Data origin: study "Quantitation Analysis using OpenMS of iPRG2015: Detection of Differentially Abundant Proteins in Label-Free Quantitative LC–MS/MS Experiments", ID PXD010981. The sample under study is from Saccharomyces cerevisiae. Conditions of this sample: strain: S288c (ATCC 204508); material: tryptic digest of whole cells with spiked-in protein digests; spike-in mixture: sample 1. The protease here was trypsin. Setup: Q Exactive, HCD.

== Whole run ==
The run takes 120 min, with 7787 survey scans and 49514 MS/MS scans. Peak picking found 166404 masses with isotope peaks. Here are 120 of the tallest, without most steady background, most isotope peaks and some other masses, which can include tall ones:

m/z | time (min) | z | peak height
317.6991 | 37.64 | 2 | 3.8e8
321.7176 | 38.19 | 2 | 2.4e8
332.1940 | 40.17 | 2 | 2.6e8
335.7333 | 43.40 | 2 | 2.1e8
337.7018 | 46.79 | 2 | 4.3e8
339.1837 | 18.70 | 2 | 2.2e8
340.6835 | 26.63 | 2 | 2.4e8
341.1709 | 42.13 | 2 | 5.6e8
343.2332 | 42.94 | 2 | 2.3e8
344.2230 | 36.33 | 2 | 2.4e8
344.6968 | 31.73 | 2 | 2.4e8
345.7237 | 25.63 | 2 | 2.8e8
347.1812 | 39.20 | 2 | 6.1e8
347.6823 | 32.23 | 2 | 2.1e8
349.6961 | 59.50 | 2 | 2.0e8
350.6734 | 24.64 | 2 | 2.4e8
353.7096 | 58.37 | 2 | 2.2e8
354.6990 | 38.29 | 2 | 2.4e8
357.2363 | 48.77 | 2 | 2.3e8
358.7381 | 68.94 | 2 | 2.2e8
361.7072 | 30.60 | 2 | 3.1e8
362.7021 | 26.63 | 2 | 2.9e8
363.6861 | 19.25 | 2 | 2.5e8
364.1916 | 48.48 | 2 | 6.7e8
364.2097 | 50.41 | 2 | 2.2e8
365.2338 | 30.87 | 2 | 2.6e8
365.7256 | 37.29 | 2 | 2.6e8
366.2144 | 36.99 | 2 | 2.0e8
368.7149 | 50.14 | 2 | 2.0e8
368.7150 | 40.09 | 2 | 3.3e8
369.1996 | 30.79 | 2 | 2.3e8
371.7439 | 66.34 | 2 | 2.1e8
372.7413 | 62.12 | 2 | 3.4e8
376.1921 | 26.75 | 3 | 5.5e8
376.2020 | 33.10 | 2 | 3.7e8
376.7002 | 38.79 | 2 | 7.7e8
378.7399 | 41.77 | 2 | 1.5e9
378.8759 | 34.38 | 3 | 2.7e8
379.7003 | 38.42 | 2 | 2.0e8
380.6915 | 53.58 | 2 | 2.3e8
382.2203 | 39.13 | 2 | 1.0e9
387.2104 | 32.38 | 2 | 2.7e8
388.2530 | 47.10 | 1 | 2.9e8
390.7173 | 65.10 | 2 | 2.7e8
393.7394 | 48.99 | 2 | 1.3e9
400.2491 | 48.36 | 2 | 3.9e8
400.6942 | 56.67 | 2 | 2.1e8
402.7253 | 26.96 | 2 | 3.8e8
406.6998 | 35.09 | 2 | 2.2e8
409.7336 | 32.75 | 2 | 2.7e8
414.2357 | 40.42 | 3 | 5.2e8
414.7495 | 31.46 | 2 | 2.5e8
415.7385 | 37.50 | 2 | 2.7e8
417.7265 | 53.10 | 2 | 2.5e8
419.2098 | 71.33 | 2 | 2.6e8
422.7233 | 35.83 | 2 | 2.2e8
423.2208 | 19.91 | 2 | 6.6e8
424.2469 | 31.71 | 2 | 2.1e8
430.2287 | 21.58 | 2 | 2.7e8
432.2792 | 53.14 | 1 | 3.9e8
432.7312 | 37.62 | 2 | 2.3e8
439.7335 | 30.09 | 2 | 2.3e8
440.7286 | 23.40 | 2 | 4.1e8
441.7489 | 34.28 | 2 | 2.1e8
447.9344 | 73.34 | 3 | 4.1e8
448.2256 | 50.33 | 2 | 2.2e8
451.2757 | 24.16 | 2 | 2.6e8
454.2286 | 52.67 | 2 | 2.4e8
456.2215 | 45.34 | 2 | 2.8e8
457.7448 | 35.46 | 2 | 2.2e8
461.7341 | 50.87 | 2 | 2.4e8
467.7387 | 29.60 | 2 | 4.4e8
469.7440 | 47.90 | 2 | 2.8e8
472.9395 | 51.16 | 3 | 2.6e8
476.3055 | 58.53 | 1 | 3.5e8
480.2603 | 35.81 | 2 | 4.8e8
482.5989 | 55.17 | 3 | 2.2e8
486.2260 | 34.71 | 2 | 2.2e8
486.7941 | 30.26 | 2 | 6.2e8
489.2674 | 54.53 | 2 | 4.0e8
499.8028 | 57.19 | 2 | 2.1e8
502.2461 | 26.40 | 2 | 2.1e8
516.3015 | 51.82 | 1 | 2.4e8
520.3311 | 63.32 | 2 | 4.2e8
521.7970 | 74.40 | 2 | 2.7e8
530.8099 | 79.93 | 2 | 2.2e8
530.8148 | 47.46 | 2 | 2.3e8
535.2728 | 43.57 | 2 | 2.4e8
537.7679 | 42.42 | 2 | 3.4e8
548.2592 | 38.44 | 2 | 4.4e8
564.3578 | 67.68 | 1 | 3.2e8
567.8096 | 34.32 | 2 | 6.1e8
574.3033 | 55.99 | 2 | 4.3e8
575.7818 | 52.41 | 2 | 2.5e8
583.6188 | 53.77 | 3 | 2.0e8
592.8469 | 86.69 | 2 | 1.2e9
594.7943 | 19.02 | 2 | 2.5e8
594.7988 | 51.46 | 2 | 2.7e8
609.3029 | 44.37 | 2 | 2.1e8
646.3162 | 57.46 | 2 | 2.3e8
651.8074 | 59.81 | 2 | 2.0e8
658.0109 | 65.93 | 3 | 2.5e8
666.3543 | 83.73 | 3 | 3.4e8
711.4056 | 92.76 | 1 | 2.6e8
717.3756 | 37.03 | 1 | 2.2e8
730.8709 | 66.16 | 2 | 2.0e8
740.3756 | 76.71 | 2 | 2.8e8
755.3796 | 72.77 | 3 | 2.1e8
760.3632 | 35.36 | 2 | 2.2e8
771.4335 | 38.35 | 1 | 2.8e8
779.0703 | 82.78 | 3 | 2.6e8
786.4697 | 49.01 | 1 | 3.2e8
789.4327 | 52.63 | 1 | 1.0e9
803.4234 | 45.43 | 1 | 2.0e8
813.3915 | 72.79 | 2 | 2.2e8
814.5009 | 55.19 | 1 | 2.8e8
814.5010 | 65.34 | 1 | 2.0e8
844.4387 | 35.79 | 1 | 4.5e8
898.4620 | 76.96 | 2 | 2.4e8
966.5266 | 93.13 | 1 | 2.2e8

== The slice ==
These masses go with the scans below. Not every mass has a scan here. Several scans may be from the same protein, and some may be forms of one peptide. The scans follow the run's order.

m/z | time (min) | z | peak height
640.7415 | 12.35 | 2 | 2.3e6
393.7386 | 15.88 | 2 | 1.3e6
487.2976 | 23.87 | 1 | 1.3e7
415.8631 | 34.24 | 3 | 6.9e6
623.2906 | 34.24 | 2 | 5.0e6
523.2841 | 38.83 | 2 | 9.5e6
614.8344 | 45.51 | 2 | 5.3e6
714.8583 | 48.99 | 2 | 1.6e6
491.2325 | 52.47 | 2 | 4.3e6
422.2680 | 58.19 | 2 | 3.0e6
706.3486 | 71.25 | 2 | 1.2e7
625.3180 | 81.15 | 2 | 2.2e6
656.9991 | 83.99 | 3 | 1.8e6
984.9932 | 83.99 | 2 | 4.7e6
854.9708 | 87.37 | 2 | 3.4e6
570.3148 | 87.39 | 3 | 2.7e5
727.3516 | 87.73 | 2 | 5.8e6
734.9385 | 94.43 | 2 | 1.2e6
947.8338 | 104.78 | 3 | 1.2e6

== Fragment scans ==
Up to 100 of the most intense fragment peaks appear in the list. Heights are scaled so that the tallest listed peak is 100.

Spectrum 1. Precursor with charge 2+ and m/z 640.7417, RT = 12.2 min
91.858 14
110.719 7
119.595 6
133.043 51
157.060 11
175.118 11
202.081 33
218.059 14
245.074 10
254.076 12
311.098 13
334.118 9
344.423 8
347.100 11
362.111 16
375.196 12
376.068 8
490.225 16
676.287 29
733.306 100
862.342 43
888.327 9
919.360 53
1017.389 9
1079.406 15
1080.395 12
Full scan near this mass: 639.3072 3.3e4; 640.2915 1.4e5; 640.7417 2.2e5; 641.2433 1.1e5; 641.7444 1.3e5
First choice: SNC[Carbamidomethyl]GEGGEDAER
Assignment confidence: 99%
Could also be: -
Ion assignments: 733.31 [y_7] | 919.36 [y_9] | 133.04 [imm(C(cam))] | 862.34 [y_8] | 202.08 [b_2] | 676.29 [y_6] | 362.11 [b_3] | 490.23 [y_4] | 1079.41 [y_10] | 218.06 [int. C[Carbamidomethyl]G] | 375.20 [y_3] | 347.10 [int. C[Carbamidomethyl]GE] | 175.12 [y_1] | 245.07 [int. ED] | 334.12 [a_3]

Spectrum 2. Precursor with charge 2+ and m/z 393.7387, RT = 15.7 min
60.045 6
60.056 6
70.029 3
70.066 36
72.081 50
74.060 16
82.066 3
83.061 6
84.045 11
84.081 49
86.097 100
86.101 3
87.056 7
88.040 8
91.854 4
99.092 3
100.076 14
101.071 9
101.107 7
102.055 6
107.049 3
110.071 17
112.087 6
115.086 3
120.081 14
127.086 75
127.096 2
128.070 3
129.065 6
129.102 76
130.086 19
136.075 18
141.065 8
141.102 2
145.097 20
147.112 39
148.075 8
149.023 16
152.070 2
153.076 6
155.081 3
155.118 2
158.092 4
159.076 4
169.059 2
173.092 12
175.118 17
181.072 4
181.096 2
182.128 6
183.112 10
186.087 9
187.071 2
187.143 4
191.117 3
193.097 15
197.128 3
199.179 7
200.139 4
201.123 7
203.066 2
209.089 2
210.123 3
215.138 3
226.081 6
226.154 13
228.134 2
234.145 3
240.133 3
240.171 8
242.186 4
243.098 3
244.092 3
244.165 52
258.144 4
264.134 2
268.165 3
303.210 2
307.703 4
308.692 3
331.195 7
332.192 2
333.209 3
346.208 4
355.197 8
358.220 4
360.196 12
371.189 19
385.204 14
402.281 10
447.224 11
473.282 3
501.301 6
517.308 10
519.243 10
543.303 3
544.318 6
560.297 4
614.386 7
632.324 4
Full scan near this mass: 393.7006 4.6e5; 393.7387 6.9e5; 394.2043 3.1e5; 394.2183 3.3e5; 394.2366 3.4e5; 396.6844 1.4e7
First choice: ATLKEPK
Assignment confidence: 95%
Could also be: -
Ion assignments: 86.10 [imm(L/I)] | 129.10 [y_1-H2O] | 244.17 [y_2] | 84.08 [imm(K-NH3)] | 147.11 [y_1] | 70.07 [imm(P)] | 145.10 [a_2] | 130.09 [y_1-NH3] | 74.06 [imm(T)] | 226.15 [y_2-H2O] | 173.09 [b_2] | 84.05 [imm(E-H2O)] | 355.20 [y_3-H2O] | 101.11 [imm(K)] | 614.39 [y_5] | 102.06 [imm(E)] | 501.30 [y_4] | 358.22 [y_6++] | 268.17 [b_3-H2O] | 155.08 [b_2-H2O]

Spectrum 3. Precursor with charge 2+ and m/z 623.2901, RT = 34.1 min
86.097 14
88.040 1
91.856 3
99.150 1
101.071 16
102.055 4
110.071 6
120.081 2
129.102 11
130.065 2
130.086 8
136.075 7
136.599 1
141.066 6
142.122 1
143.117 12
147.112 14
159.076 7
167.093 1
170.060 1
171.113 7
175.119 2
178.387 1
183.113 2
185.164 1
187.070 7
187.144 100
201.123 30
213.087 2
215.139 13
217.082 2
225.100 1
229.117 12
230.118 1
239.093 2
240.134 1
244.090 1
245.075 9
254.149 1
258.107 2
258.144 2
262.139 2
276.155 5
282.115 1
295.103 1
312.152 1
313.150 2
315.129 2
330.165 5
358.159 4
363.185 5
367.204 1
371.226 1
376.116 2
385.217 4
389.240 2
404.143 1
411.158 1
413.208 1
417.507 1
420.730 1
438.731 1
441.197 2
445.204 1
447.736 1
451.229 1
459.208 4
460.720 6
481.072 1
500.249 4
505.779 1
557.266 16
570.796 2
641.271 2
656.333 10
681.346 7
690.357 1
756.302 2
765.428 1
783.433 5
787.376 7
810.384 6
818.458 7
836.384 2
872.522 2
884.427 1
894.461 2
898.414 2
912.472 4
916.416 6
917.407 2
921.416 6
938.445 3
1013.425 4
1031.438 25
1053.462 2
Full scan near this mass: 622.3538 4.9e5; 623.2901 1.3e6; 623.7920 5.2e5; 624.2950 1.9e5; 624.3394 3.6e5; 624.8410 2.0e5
First choice: TIDEMVGHSEK
Assignment confidence: 99%
Could also be: -
Ion assignments: 187.14 [a_2] | 201.12 [int. ID-CO] | 1031.44 [y_9] | 557.27 [y_5] | 147.11 [y_1] | 86.10 [imm(L/I)] | 215.14 [b_2] | 229.12 [int. ID] | 129.10 [y_1-H2O] | 656.33 [y_6] | 245.08 [int. DE] | 130.09 [y_1-NH3] | 787.38 [y_7] | 916.42 [y_8] | 110.07 [imm(H)] | 330.17 [b_3] | 276.16 [y_2] | 363.19 [y_3] | 500.25 [y_4] | 1013.43 [y_9-H2O] | 102.06 [imm(E)] | 459.21 [b_4] | 358.16 [int. IDE] | 898.41 [y_8-H2O] | 258.14 [y_2-H2O] | 441.20 [b_4-H2O] | 376.12 [int. DEM] | 217.08 [int. SE] | 411.16 [int. GHSE] | 312.15 [b_3-H2O] | 88.04 [imm(D)]

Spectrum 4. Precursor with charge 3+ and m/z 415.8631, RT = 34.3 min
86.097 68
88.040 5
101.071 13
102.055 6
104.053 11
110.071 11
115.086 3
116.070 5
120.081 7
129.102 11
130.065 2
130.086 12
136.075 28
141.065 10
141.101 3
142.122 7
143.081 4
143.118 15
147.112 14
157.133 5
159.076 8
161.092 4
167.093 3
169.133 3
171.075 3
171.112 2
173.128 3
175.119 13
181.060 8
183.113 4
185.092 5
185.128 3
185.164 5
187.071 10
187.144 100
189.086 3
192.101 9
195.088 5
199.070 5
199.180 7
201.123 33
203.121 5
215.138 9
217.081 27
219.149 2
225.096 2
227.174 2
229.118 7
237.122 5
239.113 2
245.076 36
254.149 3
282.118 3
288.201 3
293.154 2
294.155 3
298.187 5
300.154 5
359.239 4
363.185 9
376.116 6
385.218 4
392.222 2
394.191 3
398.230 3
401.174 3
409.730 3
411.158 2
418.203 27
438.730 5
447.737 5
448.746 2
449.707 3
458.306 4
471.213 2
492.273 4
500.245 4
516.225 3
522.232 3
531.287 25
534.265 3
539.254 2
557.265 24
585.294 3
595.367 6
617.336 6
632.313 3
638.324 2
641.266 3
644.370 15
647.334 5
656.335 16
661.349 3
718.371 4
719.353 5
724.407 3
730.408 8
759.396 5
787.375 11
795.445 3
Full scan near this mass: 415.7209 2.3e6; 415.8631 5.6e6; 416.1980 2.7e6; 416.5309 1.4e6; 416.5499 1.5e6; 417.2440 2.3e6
Same neutral mass as scan 3, at another charge and at about the same time. The peaks in common include scan 3's b_2, y_1, y_3, y_4, y_5, y_6 and y_7.
First choice: TIDEMVGHSEK
Assignment confidence: 99%
Could also be: -
Ion assignments: 187.14 [a_2] | 86.10 [imm(L/I)] | 557.27 [y_5] | 656.34 [y_6] | 147.11 [y_1] | 130.09 [y_1-NH3] | 104.05 [imm(M)] | 129.10 [y_1-H2O] | 110.07 [imm(H)] | 787.38 [y_7] | 363.19 [y_3] | 215.14 [b_2] | 376.12 [int. DEM] | 102.06 [imm(E)] | 88.04 [imm(D)] | 500.25 [y_4] | 516.23 [y_9++] | 282.12 [int. GHS] | 394.19 [y_7++] | 294.16 [int. VGH] | 449.71 [y_8-H2O++] | 539.25 [y_5-H2O] | 411.16 [int. GHSE] | 638.32 [y_6-H2O]

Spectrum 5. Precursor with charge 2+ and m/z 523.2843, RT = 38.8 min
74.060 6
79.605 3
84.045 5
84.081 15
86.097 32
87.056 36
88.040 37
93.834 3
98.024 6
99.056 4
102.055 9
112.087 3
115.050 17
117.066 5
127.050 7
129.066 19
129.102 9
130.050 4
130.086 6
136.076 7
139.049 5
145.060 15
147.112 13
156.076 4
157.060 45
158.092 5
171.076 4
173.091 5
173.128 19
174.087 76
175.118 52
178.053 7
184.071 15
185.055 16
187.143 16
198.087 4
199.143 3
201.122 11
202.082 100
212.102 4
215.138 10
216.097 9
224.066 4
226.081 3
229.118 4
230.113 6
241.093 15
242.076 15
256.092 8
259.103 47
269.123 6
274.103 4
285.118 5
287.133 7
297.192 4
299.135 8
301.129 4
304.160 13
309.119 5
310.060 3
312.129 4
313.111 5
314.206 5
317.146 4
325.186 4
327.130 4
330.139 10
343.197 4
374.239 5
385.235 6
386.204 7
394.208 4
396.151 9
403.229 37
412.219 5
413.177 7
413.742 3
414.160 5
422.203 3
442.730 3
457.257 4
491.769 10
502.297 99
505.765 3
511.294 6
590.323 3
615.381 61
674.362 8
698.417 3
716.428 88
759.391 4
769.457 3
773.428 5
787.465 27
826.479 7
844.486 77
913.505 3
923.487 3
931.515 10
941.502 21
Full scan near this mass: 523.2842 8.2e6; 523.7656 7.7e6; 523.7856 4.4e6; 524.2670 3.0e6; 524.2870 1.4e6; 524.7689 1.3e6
First choice: NSGATIVVER
Assignment confidence: 99%
Could also be: -
Ion assignments: 202.08 [b_2] | 502.30 [y_4] | 716.43 [y_6] | 844.49 [y_8] | 174.09 [a_2] | 615.38 [y_5] | 175.12 [y_1] | 259.10 [b_3] | 403.23 [y_3] | 87.06 [a_1] | 86.10 [imm(L/I)] | 787.47 [y_7] | 129.07 [int. GA] | 185.06 [b_2-NH3] | 187.14 [int. TI-CO] | 242.08 [b_3-NH3] | 184.07 [b_2-H2O] | 241.09 [b_3-H2O] | 145.06 [int. SG] | 304.16 [y_2] | 201.12 [int. VE-CO] | 931.52 [y_9] | 330.14 [b_4] | 215.14 [int. TI] | 216.10 [int. SGA] | 102.06 [imm(E)] | 127.05 [int. SG-H2O] | 386.20 [y_3-NH3] | 413.18 [b_5-H2O] | 287.13 [y_2-NH3] | 826.48 [y_8-H2O] | 74.06 [imm(T)] | 230.11 [int. GAT] | 314.21 [int. TIV] | 414.16 [b_5-NH3] | 117.07 [int. SG-CO] | 158.09 [y_1-NH3] | 313.11 [b_4-NH3] | 84.05 [imm(E-H2O)] | 173.09 [int. AT] | 457.26 [y_9-H2O++] | 312.13 [b_4-H2O] | 229.12 [int. VE] | 317.15 [int. SGAT] | 198.09 [int. SGA-H2O] | 212.10 [int. GAT-H2O] | 343.20 [int. GATI] | 913.51 [y_9-H2O] | 769.46 [y_7-H2O] | 112.09 [imm(R-NH3)] | 698.42 [y_6-H2O] | 413.74 [y_8-H2O++] | 199.14 [int. VV]

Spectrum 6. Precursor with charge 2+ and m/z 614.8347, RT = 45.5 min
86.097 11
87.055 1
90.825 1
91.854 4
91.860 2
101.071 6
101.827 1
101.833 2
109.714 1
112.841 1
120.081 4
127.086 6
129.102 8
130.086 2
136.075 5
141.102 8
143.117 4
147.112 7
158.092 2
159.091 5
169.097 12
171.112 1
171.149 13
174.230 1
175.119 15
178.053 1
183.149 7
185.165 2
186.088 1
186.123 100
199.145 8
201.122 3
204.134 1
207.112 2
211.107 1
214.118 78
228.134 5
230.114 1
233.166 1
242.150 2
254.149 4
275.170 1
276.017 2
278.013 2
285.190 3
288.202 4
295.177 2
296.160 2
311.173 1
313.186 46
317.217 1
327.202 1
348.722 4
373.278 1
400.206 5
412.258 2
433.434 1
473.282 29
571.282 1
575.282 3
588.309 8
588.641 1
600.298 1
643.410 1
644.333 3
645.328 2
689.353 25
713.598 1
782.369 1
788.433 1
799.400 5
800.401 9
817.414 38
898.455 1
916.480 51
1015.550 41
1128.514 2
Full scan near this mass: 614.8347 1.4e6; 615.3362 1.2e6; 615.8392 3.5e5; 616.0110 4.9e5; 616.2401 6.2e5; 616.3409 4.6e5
First choice: NVVVQTDGQLR
Assignment confidence: 99%
Could also be: -
Ion assignments: 186.12 [a_2] | 214.12 [b_2] | 916.48 [y_8] | 313.19 [b_3] | 1015.55 [y_9] | 817.41 [y_7] | 473.28 [y_4] | 689.35 [y_6] | 175.12 [y_1] | 171.15 [int. VV-CO] | 86.10 [imm(L/I)] | 588.31 [y_5] | 199.15 [int. VV] | 101.07 [imm(Q)] | 400.21 [y_7-H2O++] | 799.40 [y_7-H2O] | 228.13 [int. VQ] | 288.20 [y_2] | 285.19 [a_3] | 242.15 [int. QL] | 158.09 [y_1-NH3] | 295.18 [b_3-H2O] | 412.26 [b_4] | 296.16 [b_3-NH3] | 327.20 [int. VVQ] | 571.28 [y_5-NH3] | 186.09 [int. GQ] | 230.11 [int. QT] | 87.06 [a_1]

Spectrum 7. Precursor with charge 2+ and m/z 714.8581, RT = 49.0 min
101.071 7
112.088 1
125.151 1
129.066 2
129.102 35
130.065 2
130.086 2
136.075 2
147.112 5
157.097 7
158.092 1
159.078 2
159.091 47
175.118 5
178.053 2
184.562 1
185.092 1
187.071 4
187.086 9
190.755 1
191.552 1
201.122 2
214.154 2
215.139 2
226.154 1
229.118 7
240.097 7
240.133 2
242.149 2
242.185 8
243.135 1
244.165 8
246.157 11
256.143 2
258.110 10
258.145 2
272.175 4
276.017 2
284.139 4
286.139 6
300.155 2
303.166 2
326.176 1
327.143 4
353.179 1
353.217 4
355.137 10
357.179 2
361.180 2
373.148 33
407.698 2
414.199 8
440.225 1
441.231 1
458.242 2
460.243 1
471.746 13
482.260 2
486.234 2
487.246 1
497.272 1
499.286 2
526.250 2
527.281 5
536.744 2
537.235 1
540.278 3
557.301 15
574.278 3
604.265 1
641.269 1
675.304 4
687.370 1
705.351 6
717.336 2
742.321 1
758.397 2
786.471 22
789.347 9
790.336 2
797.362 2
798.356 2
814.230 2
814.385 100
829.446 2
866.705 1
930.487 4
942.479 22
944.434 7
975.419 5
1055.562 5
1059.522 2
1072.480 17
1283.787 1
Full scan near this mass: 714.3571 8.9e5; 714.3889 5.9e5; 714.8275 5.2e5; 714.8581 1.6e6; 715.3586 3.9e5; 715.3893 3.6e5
First choice: EGWIKPC[Carbamidomethyl]PPSTR as its M+1 isotope
Assignment confidence: 99%
Could also be: -
Ion assignments: 814.39 [y_7] | 159.09 [imm(W)] | 373.15 [b_3] | 942.48 [y_8] | 557.30 [y_5] | 471.75 [y_8++] | 355.14 [b_3-H2O] | 242.19 [int. IK] | 157.10 [int. PS-CO] | 286.14 [int. PST] | 705.35 [precursor-H2O++] | 175.12 [y_1] | 1055.56 [y_9] | 187.07 [b_2] | 540.28 [y_5-NH3] | 407.70 [y_7++] | 717.34 [y_6] | 486.23 [b_4] | 797.36 [y_7-NH3] | 159.08 [a_2] | 460.24 [y_4] | 185.09 [int. PS] | 226.15 [int. KP] | 112.09 [imm(R-NH3)] | 158.09 [y_1-NH3]

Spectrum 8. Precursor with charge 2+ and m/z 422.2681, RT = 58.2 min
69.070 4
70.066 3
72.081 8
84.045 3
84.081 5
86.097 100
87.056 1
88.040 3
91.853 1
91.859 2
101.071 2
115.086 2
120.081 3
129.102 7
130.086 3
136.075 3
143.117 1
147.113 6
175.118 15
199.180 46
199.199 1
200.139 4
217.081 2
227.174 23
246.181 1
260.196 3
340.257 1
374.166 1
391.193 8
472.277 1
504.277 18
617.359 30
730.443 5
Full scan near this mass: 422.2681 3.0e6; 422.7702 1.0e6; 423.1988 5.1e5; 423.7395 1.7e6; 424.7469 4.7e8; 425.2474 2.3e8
First choice: ILIITDR
Assignment confidence: 85%
Could also be: -
Ion assignments: 86.10 [imm(L/I)] | 199.18 [a_2] | 617.36 [y_5] | 227.17 [b_2] | 504.28 [y_4] | 175.12 [y_1] | 391.19 [y_3] | 730.44 [y_6] | 88.04 [imm(D)] | 217.08 [int. TD] | 374.17 [y_3-NH3] | 340.26 [b_3]

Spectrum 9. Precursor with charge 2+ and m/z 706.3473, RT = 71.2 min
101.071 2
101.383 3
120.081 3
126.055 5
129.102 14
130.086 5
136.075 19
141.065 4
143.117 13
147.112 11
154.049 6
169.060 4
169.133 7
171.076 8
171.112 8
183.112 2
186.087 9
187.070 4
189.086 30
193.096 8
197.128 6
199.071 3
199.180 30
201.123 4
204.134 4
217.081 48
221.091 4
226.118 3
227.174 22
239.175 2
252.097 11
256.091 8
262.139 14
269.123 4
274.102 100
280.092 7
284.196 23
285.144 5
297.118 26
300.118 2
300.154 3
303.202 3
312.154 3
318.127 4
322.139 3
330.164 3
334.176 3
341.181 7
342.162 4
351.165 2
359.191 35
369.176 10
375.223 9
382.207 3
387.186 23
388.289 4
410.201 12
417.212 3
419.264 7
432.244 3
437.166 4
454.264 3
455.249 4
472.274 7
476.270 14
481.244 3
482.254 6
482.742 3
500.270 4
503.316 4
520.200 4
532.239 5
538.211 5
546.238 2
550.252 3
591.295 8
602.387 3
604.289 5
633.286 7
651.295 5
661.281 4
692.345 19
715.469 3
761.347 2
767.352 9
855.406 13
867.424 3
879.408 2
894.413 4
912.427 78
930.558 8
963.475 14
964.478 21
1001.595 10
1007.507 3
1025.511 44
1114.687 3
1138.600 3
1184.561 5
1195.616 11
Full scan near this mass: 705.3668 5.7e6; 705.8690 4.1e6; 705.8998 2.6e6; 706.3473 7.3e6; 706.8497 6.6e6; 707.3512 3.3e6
First choice: SEGLLGYTDTIDK
Assignment confidence: 99%
Could also be: -
Ion assignments: 274.10 [b_3] | 912.43 [y_8] | 217.08 [b_2] | 1025.51 [y_9] | 359.19 [a_4] | 189.09 [a_2] | 199.18 [int. LL-CO] | 284.20 [int. GLL] | 387.19 [b_4] | 227.17 [int. LL] | 692.35 [y_6] | 136.08 [imm(Y)] | 476.27 [y_4] | 262.14 [y_2] | 129.10 [y_1-H2O] | 855.41 [y_7] | 143.12 [int. GL-CO] | 1195.62 [y_11] | 147.11 [y_1] | 369.18 [b_4-H2O] | 375.22 [y_3] | 591.30 [y_5] | 171.11 [int. GL] | 256.09 [b_3-H2O] | 193.10 [int. GY-CO] | 472.27 [a_5] | 130.09 [y_1-NH3] | 894.41 [y_8-H2O] | 221.09 [int. GY] | 500.27 [b_5] | 437.17 [int. GYTD] | 187.07 [int. EG] | 318.13 [int. TDT] | 169.06 [int. EG-H2O] | 300.15 [int. EGL] | 334.18 [int. LGY] | 1138.60 [y_10] | 1007.51 [y_9-H2O] | 312.15 [int. DTI-H2O] | 330.16 [int. DTI] | 322.14 [int. GYT] | 199.07 [b_2-H2O] | 300.12 [int. TDT-H2O]

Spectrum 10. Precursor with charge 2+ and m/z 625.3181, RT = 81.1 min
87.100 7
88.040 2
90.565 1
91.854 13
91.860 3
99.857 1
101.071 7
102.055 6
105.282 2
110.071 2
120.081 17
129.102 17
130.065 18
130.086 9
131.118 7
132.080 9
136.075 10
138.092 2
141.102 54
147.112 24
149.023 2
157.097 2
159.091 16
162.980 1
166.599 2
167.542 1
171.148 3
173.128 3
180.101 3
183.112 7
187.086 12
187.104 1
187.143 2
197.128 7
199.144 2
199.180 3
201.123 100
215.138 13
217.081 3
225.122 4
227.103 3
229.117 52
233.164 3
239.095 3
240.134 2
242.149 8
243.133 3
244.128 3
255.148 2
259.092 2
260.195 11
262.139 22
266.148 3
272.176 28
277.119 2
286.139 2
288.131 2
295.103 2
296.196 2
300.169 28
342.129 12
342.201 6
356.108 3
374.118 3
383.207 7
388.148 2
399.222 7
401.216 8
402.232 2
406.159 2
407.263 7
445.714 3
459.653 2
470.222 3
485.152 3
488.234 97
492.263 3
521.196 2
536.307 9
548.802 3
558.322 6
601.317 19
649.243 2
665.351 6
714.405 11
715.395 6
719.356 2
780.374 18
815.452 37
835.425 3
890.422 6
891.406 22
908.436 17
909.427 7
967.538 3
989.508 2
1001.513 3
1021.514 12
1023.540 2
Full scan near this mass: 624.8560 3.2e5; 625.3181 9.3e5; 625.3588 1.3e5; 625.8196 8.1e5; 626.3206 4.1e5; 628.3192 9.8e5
First choice: DLLQDEEFLK
Assignment confidence: 99%
Could also be: -
Ion assignments: 201.12 [a_2] | 229.12 [b_2] | 147.11 [y_1] | 891.41 [y_7-NH3] | 780.37 [y_6] | 129.10 [y_1-H2O] | 120.08 [imm(F)] | 908.44 [y_7] | 1021.51 [y_8] | 260.20 [y_2] | 536.31 [y_4] | 130.09 [y_1-NH3] | 407.26 [y_3] | 101.07 [imm(Q)] | 665.35 [y_5] | 342.20 [b_3] | 890.42 [y_7-H2O] | 102.06 [imm(E)] | 374.12 [int. DEE] | 445.71 [y_7-H2O++] | 356.11 [int. DEE-H2O] | 388.15 [int. EEF-H2O] | 88.04 [a_1] | 406.16 [int. EEF]

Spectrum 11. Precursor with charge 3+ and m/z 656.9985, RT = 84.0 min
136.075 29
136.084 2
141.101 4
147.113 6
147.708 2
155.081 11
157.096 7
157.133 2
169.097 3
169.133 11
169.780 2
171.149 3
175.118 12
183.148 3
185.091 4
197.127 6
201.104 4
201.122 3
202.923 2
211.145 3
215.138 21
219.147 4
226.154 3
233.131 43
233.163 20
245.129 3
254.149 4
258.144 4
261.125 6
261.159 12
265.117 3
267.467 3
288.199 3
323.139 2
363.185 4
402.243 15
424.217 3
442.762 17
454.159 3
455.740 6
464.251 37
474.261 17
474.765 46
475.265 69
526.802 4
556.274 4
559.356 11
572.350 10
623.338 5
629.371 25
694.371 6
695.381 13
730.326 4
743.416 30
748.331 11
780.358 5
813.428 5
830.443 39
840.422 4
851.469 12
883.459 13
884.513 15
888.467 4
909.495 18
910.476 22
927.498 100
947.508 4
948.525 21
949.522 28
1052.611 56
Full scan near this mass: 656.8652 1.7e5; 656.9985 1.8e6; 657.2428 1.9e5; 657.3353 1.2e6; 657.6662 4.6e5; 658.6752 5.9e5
First choice: FLMDGTTYLPSNGGIVQR
Assignment confidence: 90%
Could also be: -
Ion assignments: 927.50 [y_9] | 830.44 [y_8] | 464.25 [y_9++] | 743.42 [y_7] | 136.08 [imm(Y)] | 629.37 [y_6] | 910.48 [y_9-NH3] | 233.16 [a_2] | 909.50 [y_9-H2O] | 402.24 [y_3] | 175.12 [y_1] | 261.16 [b_2] | 748.33 [b_7-H2O] | 572.35 [y_5] | 157.10 [int. PS-CO] | 694.37 [y_13-H2O++] | 455.74 [y_9-NH3++] | 185.09 [int. PS] | 183.15 [int. LP-CO] | 265.12 [int. TY] | 211.15 [int. LP] | 245.13 [int. LM]

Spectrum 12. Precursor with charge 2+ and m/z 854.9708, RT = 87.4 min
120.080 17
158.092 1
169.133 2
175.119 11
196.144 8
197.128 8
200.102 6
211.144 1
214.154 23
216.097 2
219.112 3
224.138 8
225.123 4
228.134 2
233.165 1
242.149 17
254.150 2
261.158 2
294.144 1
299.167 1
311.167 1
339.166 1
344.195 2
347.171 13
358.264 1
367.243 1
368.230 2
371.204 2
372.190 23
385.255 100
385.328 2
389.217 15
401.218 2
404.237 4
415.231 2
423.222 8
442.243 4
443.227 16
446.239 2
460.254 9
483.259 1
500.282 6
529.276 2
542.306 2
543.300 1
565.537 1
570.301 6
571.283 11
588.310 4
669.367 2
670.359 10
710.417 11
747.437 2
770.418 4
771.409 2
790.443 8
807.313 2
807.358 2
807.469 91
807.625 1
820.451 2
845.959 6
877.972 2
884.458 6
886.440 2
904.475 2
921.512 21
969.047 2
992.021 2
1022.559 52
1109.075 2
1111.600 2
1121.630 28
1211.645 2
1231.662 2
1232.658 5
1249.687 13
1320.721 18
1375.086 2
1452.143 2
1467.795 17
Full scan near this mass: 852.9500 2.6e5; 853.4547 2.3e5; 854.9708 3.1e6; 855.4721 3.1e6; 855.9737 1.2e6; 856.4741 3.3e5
First choice: QLFAQVTNPPIDPIR
Assignment confidence: 99%
Could also be: -
Ion assignments: 385.26 [y_3] | 807.47 [y_7] | 1022.56 [y_9] | 1121.63 [y_10] | 214.15 [a_2] | 372.19 [b_3-NH3] | 921.51 [y_8] | 1320.72 [y_12] | 120.08 [imm(F)] | 242.15 [b_2] | 1467.80 [y_13] | 443.23 [b_4-NH3] | 389.22 [b_3] | 347.17 [int. FAQ] | 1249.69 [y_11] | 710.42 [y_6] | 571.28 [b_5-NH3] | 175.12 [y_1] | 670.36 [b_6-NH3] | 460.25 [b_4] | 790.44 [y_7-NH3] | 423.22 [int. PPID] | 224.14 [b_2-H2O] | 500.28 [y_4] | 200.10 [int. AQ] | 845.96 [precursor-H2O++] | 884.46 [b_8-H2O] | 570.30 [b_5-H2O] | 1232.66 [y_11-NH3] | 442.24 [b_4-H2O] | 770.42 [b_7-H2O] | 588.31 [b_5] | 404.24 [y_7++] | 225.12 [b_2-NH3] | 219.11 [int. FA] | 446.24 [int. FAQV] | 228.13 [int. QV] | 371.20 [b_3-H2O] | 368.23 [y_3-NH3] | 669.37 [b_6-H2O] | 216.10 [int. TN] | 261.16 [int. LF] | 367.24 [y_3-H2O] | 483.26 [y_4-NH3] | 233.17 [int. LF-CO] | 211.14 [int. PI] | 158.09 [y_1-NH3]

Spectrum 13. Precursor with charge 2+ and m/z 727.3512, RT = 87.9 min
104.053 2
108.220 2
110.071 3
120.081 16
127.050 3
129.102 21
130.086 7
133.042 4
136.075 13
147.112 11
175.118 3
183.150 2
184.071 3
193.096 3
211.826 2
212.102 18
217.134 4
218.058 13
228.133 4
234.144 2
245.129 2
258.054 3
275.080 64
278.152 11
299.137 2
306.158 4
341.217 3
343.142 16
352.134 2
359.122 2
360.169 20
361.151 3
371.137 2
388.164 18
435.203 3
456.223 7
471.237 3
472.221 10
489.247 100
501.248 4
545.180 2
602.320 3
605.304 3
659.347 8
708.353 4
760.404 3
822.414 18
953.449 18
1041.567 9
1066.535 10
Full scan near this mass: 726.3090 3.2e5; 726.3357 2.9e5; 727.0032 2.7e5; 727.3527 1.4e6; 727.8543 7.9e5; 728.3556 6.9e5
First choice: C[Carbamidomethyl]GGLLMYGIPNMK
Assignment confidence: 99%
Could also be: -
Ion assignments: 489.25 [y_4] | 275.08 [b_3] | 129.10 [y_1-H2O] | 360.17 [a_4] | 388.16 [b_4] | 212.10 [int. PN] | 953.45 [y_8] | 822.41 [y_7] | 343.14 [int. PNM] | 136.08 [imm(Y)] | 218.06 [b_2] | 278.15 [y_2] | 147.11 [y_1] | 472.22 [y_4-NH3] | 1066.54 [y_9] | 659.35 [y_6] | 456.22 [int. IPNM] | 130.09 [y_1-NH3] | 501.25 [b_5] | 228.13 [int. GGL] | 133.04 [a_1] | 217.13 [int. LM-CO] | 471.24 [y_4-H2O] | 341.22 [int. GGLL] | 352.13 [int. MYG] | 245.13 [int. LM] | 104.05 [imm(M)]

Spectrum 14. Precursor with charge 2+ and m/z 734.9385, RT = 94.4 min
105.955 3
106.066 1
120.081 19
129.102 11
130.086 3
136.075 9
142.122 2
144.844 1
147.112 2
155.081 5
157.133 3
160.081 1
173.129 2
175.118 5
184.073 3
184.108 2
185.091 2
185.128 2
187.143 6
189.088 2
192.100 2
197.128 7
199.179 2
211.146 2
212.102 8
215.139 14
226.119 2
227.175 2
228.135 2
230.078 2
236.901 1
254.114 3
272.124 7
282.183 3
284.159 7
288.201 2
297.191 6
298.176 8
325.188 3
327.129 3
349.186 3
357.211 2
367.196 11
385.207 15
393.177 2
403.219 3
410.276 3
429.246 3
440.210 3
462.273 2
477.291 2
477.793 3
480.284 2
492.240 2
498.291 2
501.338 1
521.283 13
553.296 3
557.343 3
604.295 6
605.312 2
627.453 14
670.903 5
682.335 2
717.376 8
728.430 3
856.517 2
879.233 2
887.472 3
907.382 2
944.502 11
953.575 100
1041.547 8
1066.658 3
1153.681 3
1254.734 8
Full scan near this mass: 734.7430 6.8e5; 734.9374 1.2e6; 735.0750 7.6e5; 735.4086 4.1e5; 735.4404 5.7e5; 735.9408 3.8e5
First choice: ITTSIPNDLIILR
Assignment confidence: 99%
Could also be: -
Ion assignments: 953.58 [y_8] | 385.21 [b_4-H2O] | 215.14 [b_2] | 627.45 [y_5] | 1254.73 [y_11] | 298.18 [b_3-H2O] | 212.10 [int. PN] | 197.13 [b_2-H2O] | 187.14 [a_2] | 175.12 [y_1] | 1066.66 [y_9] | 440.21 [int. IPND] | 1153.68 [y_10] | 553.30 [int. PNDLI] | 327.13 [int. PND] | 325.19 [int. IPN] | 403.22 [b_4] | 498.29 [b_5-H2O] | 227.18 [int. LI] | 477.29 [y_8++] | 288.20 [y_2] | 856.52 [y_7] | 189.09 [int. TS] | 230.08 [int. ND] | 199.18 [int. LI-CO] | 184.11 [int. PN-CO]

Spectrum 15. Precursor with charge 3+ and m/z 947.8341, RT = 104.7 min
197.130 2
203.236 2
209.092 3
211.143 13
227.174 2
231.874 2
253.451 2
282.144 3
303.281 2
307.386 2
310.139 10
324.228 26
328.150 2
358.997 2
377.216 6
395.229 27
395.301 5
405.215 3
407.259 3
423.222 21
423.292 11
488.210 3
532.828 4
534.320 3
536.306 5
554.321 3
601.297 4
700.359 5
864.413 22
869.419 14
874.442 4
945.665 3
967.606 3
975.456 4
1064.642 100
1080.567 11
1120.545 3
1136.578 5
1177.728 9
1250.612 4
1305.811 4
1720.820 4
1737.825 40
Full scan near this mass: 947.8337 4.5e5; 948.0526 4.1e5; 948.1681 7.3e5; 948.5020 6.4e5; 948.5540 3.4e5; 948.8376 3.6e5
First choice: EPTILQPLLVPLYDEKQPEFNETK
Assignment confidence: 90%
Could also be: -
Ion assignments: 1737.83 [y_14] | 324.23 [int. PLL] | 864.41 [y_7] | 423.22 [b_4-H2O] | 869.42 [y_14++] | 1080.57 [y_18++] | 310.14 [b_3-H2O] | 536.31 [b_5-H2O] | 1720.82 [y_14-NH3] | 975.46 [y_8-NH3] | 1120.55 [y_9] | 554.32 [b_5] | 209.09 [b_2-H2O] | 488.21 [int. PEFN] | 328.15 [b_3]

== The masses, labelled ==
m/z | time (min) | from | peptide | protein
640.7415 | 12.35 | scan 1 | SNC[Carbamidomethyl]GEGGEDAER | GLT1
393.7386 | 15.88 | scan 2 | ATLKEPK | GLT1
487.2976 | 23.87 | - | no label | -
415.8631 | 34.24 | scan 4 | TIDEMVGHSEK | GLT1
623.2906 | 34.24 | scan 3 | TIDEMVGHSEK | GLT1
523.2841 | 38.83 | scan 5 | NSGATIVVER | GLT1
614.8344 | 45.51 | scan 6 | NVVVQTDGQLR | GLT1
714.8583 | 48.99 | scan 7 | EGWIKPC[Carbamidomethyl]PPSTR as its M+1 isotope | GLT1
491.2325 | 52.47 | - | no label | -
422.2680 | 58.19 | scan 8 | ILIITDR | GLT1 (or a close relative)
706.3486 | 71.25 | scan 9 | SEGLLGYTDTIDK | GLT1
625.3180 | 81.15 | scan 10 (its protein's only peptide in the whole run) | DLLQDEEFLK | ARE1 (rests on one peptide)
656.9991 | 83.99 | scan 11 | FLMDGTTYLPSNGGIVQR | GLT1
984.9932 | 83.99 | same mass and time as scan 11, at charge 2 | FLMDGTTYLPSNGGIVQR | GLT1
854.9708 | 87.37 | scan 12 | QLFAQVTNPPIDPIR | GLT1
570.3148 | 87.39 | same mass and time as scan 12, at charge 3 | QLFAQVTNPPIDPIR | GLT1
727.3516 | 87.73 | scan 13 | C[Carbamidomethyl]GGLLMYGIPNMK | GLT1
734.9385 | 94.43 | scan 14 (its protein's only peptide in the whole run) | ITTSIPNDLIILR | YGR122W (rests on one peptide)
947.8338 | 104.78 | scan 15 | EPTILQPLLVPLYDEKQPEFNETK | GLT1

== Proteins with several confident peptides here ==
- Scans 1, 2, 3, 4, 5, 6, 7, 8, 9, 11, 12, 13 and 15: 12 peptides of Glutamate synthase [NADH] (GLT1, Q12680). These scans cover residues 182-205, 566-580, 645-657, 672-678, 965-976, 1147-1157, 1240-1250, 1435-1444, 1611-1617, 1769-1780, 1817-1829 and 2116-2133 of its 2145 residues. 1 of the peptides could also come from a close relative.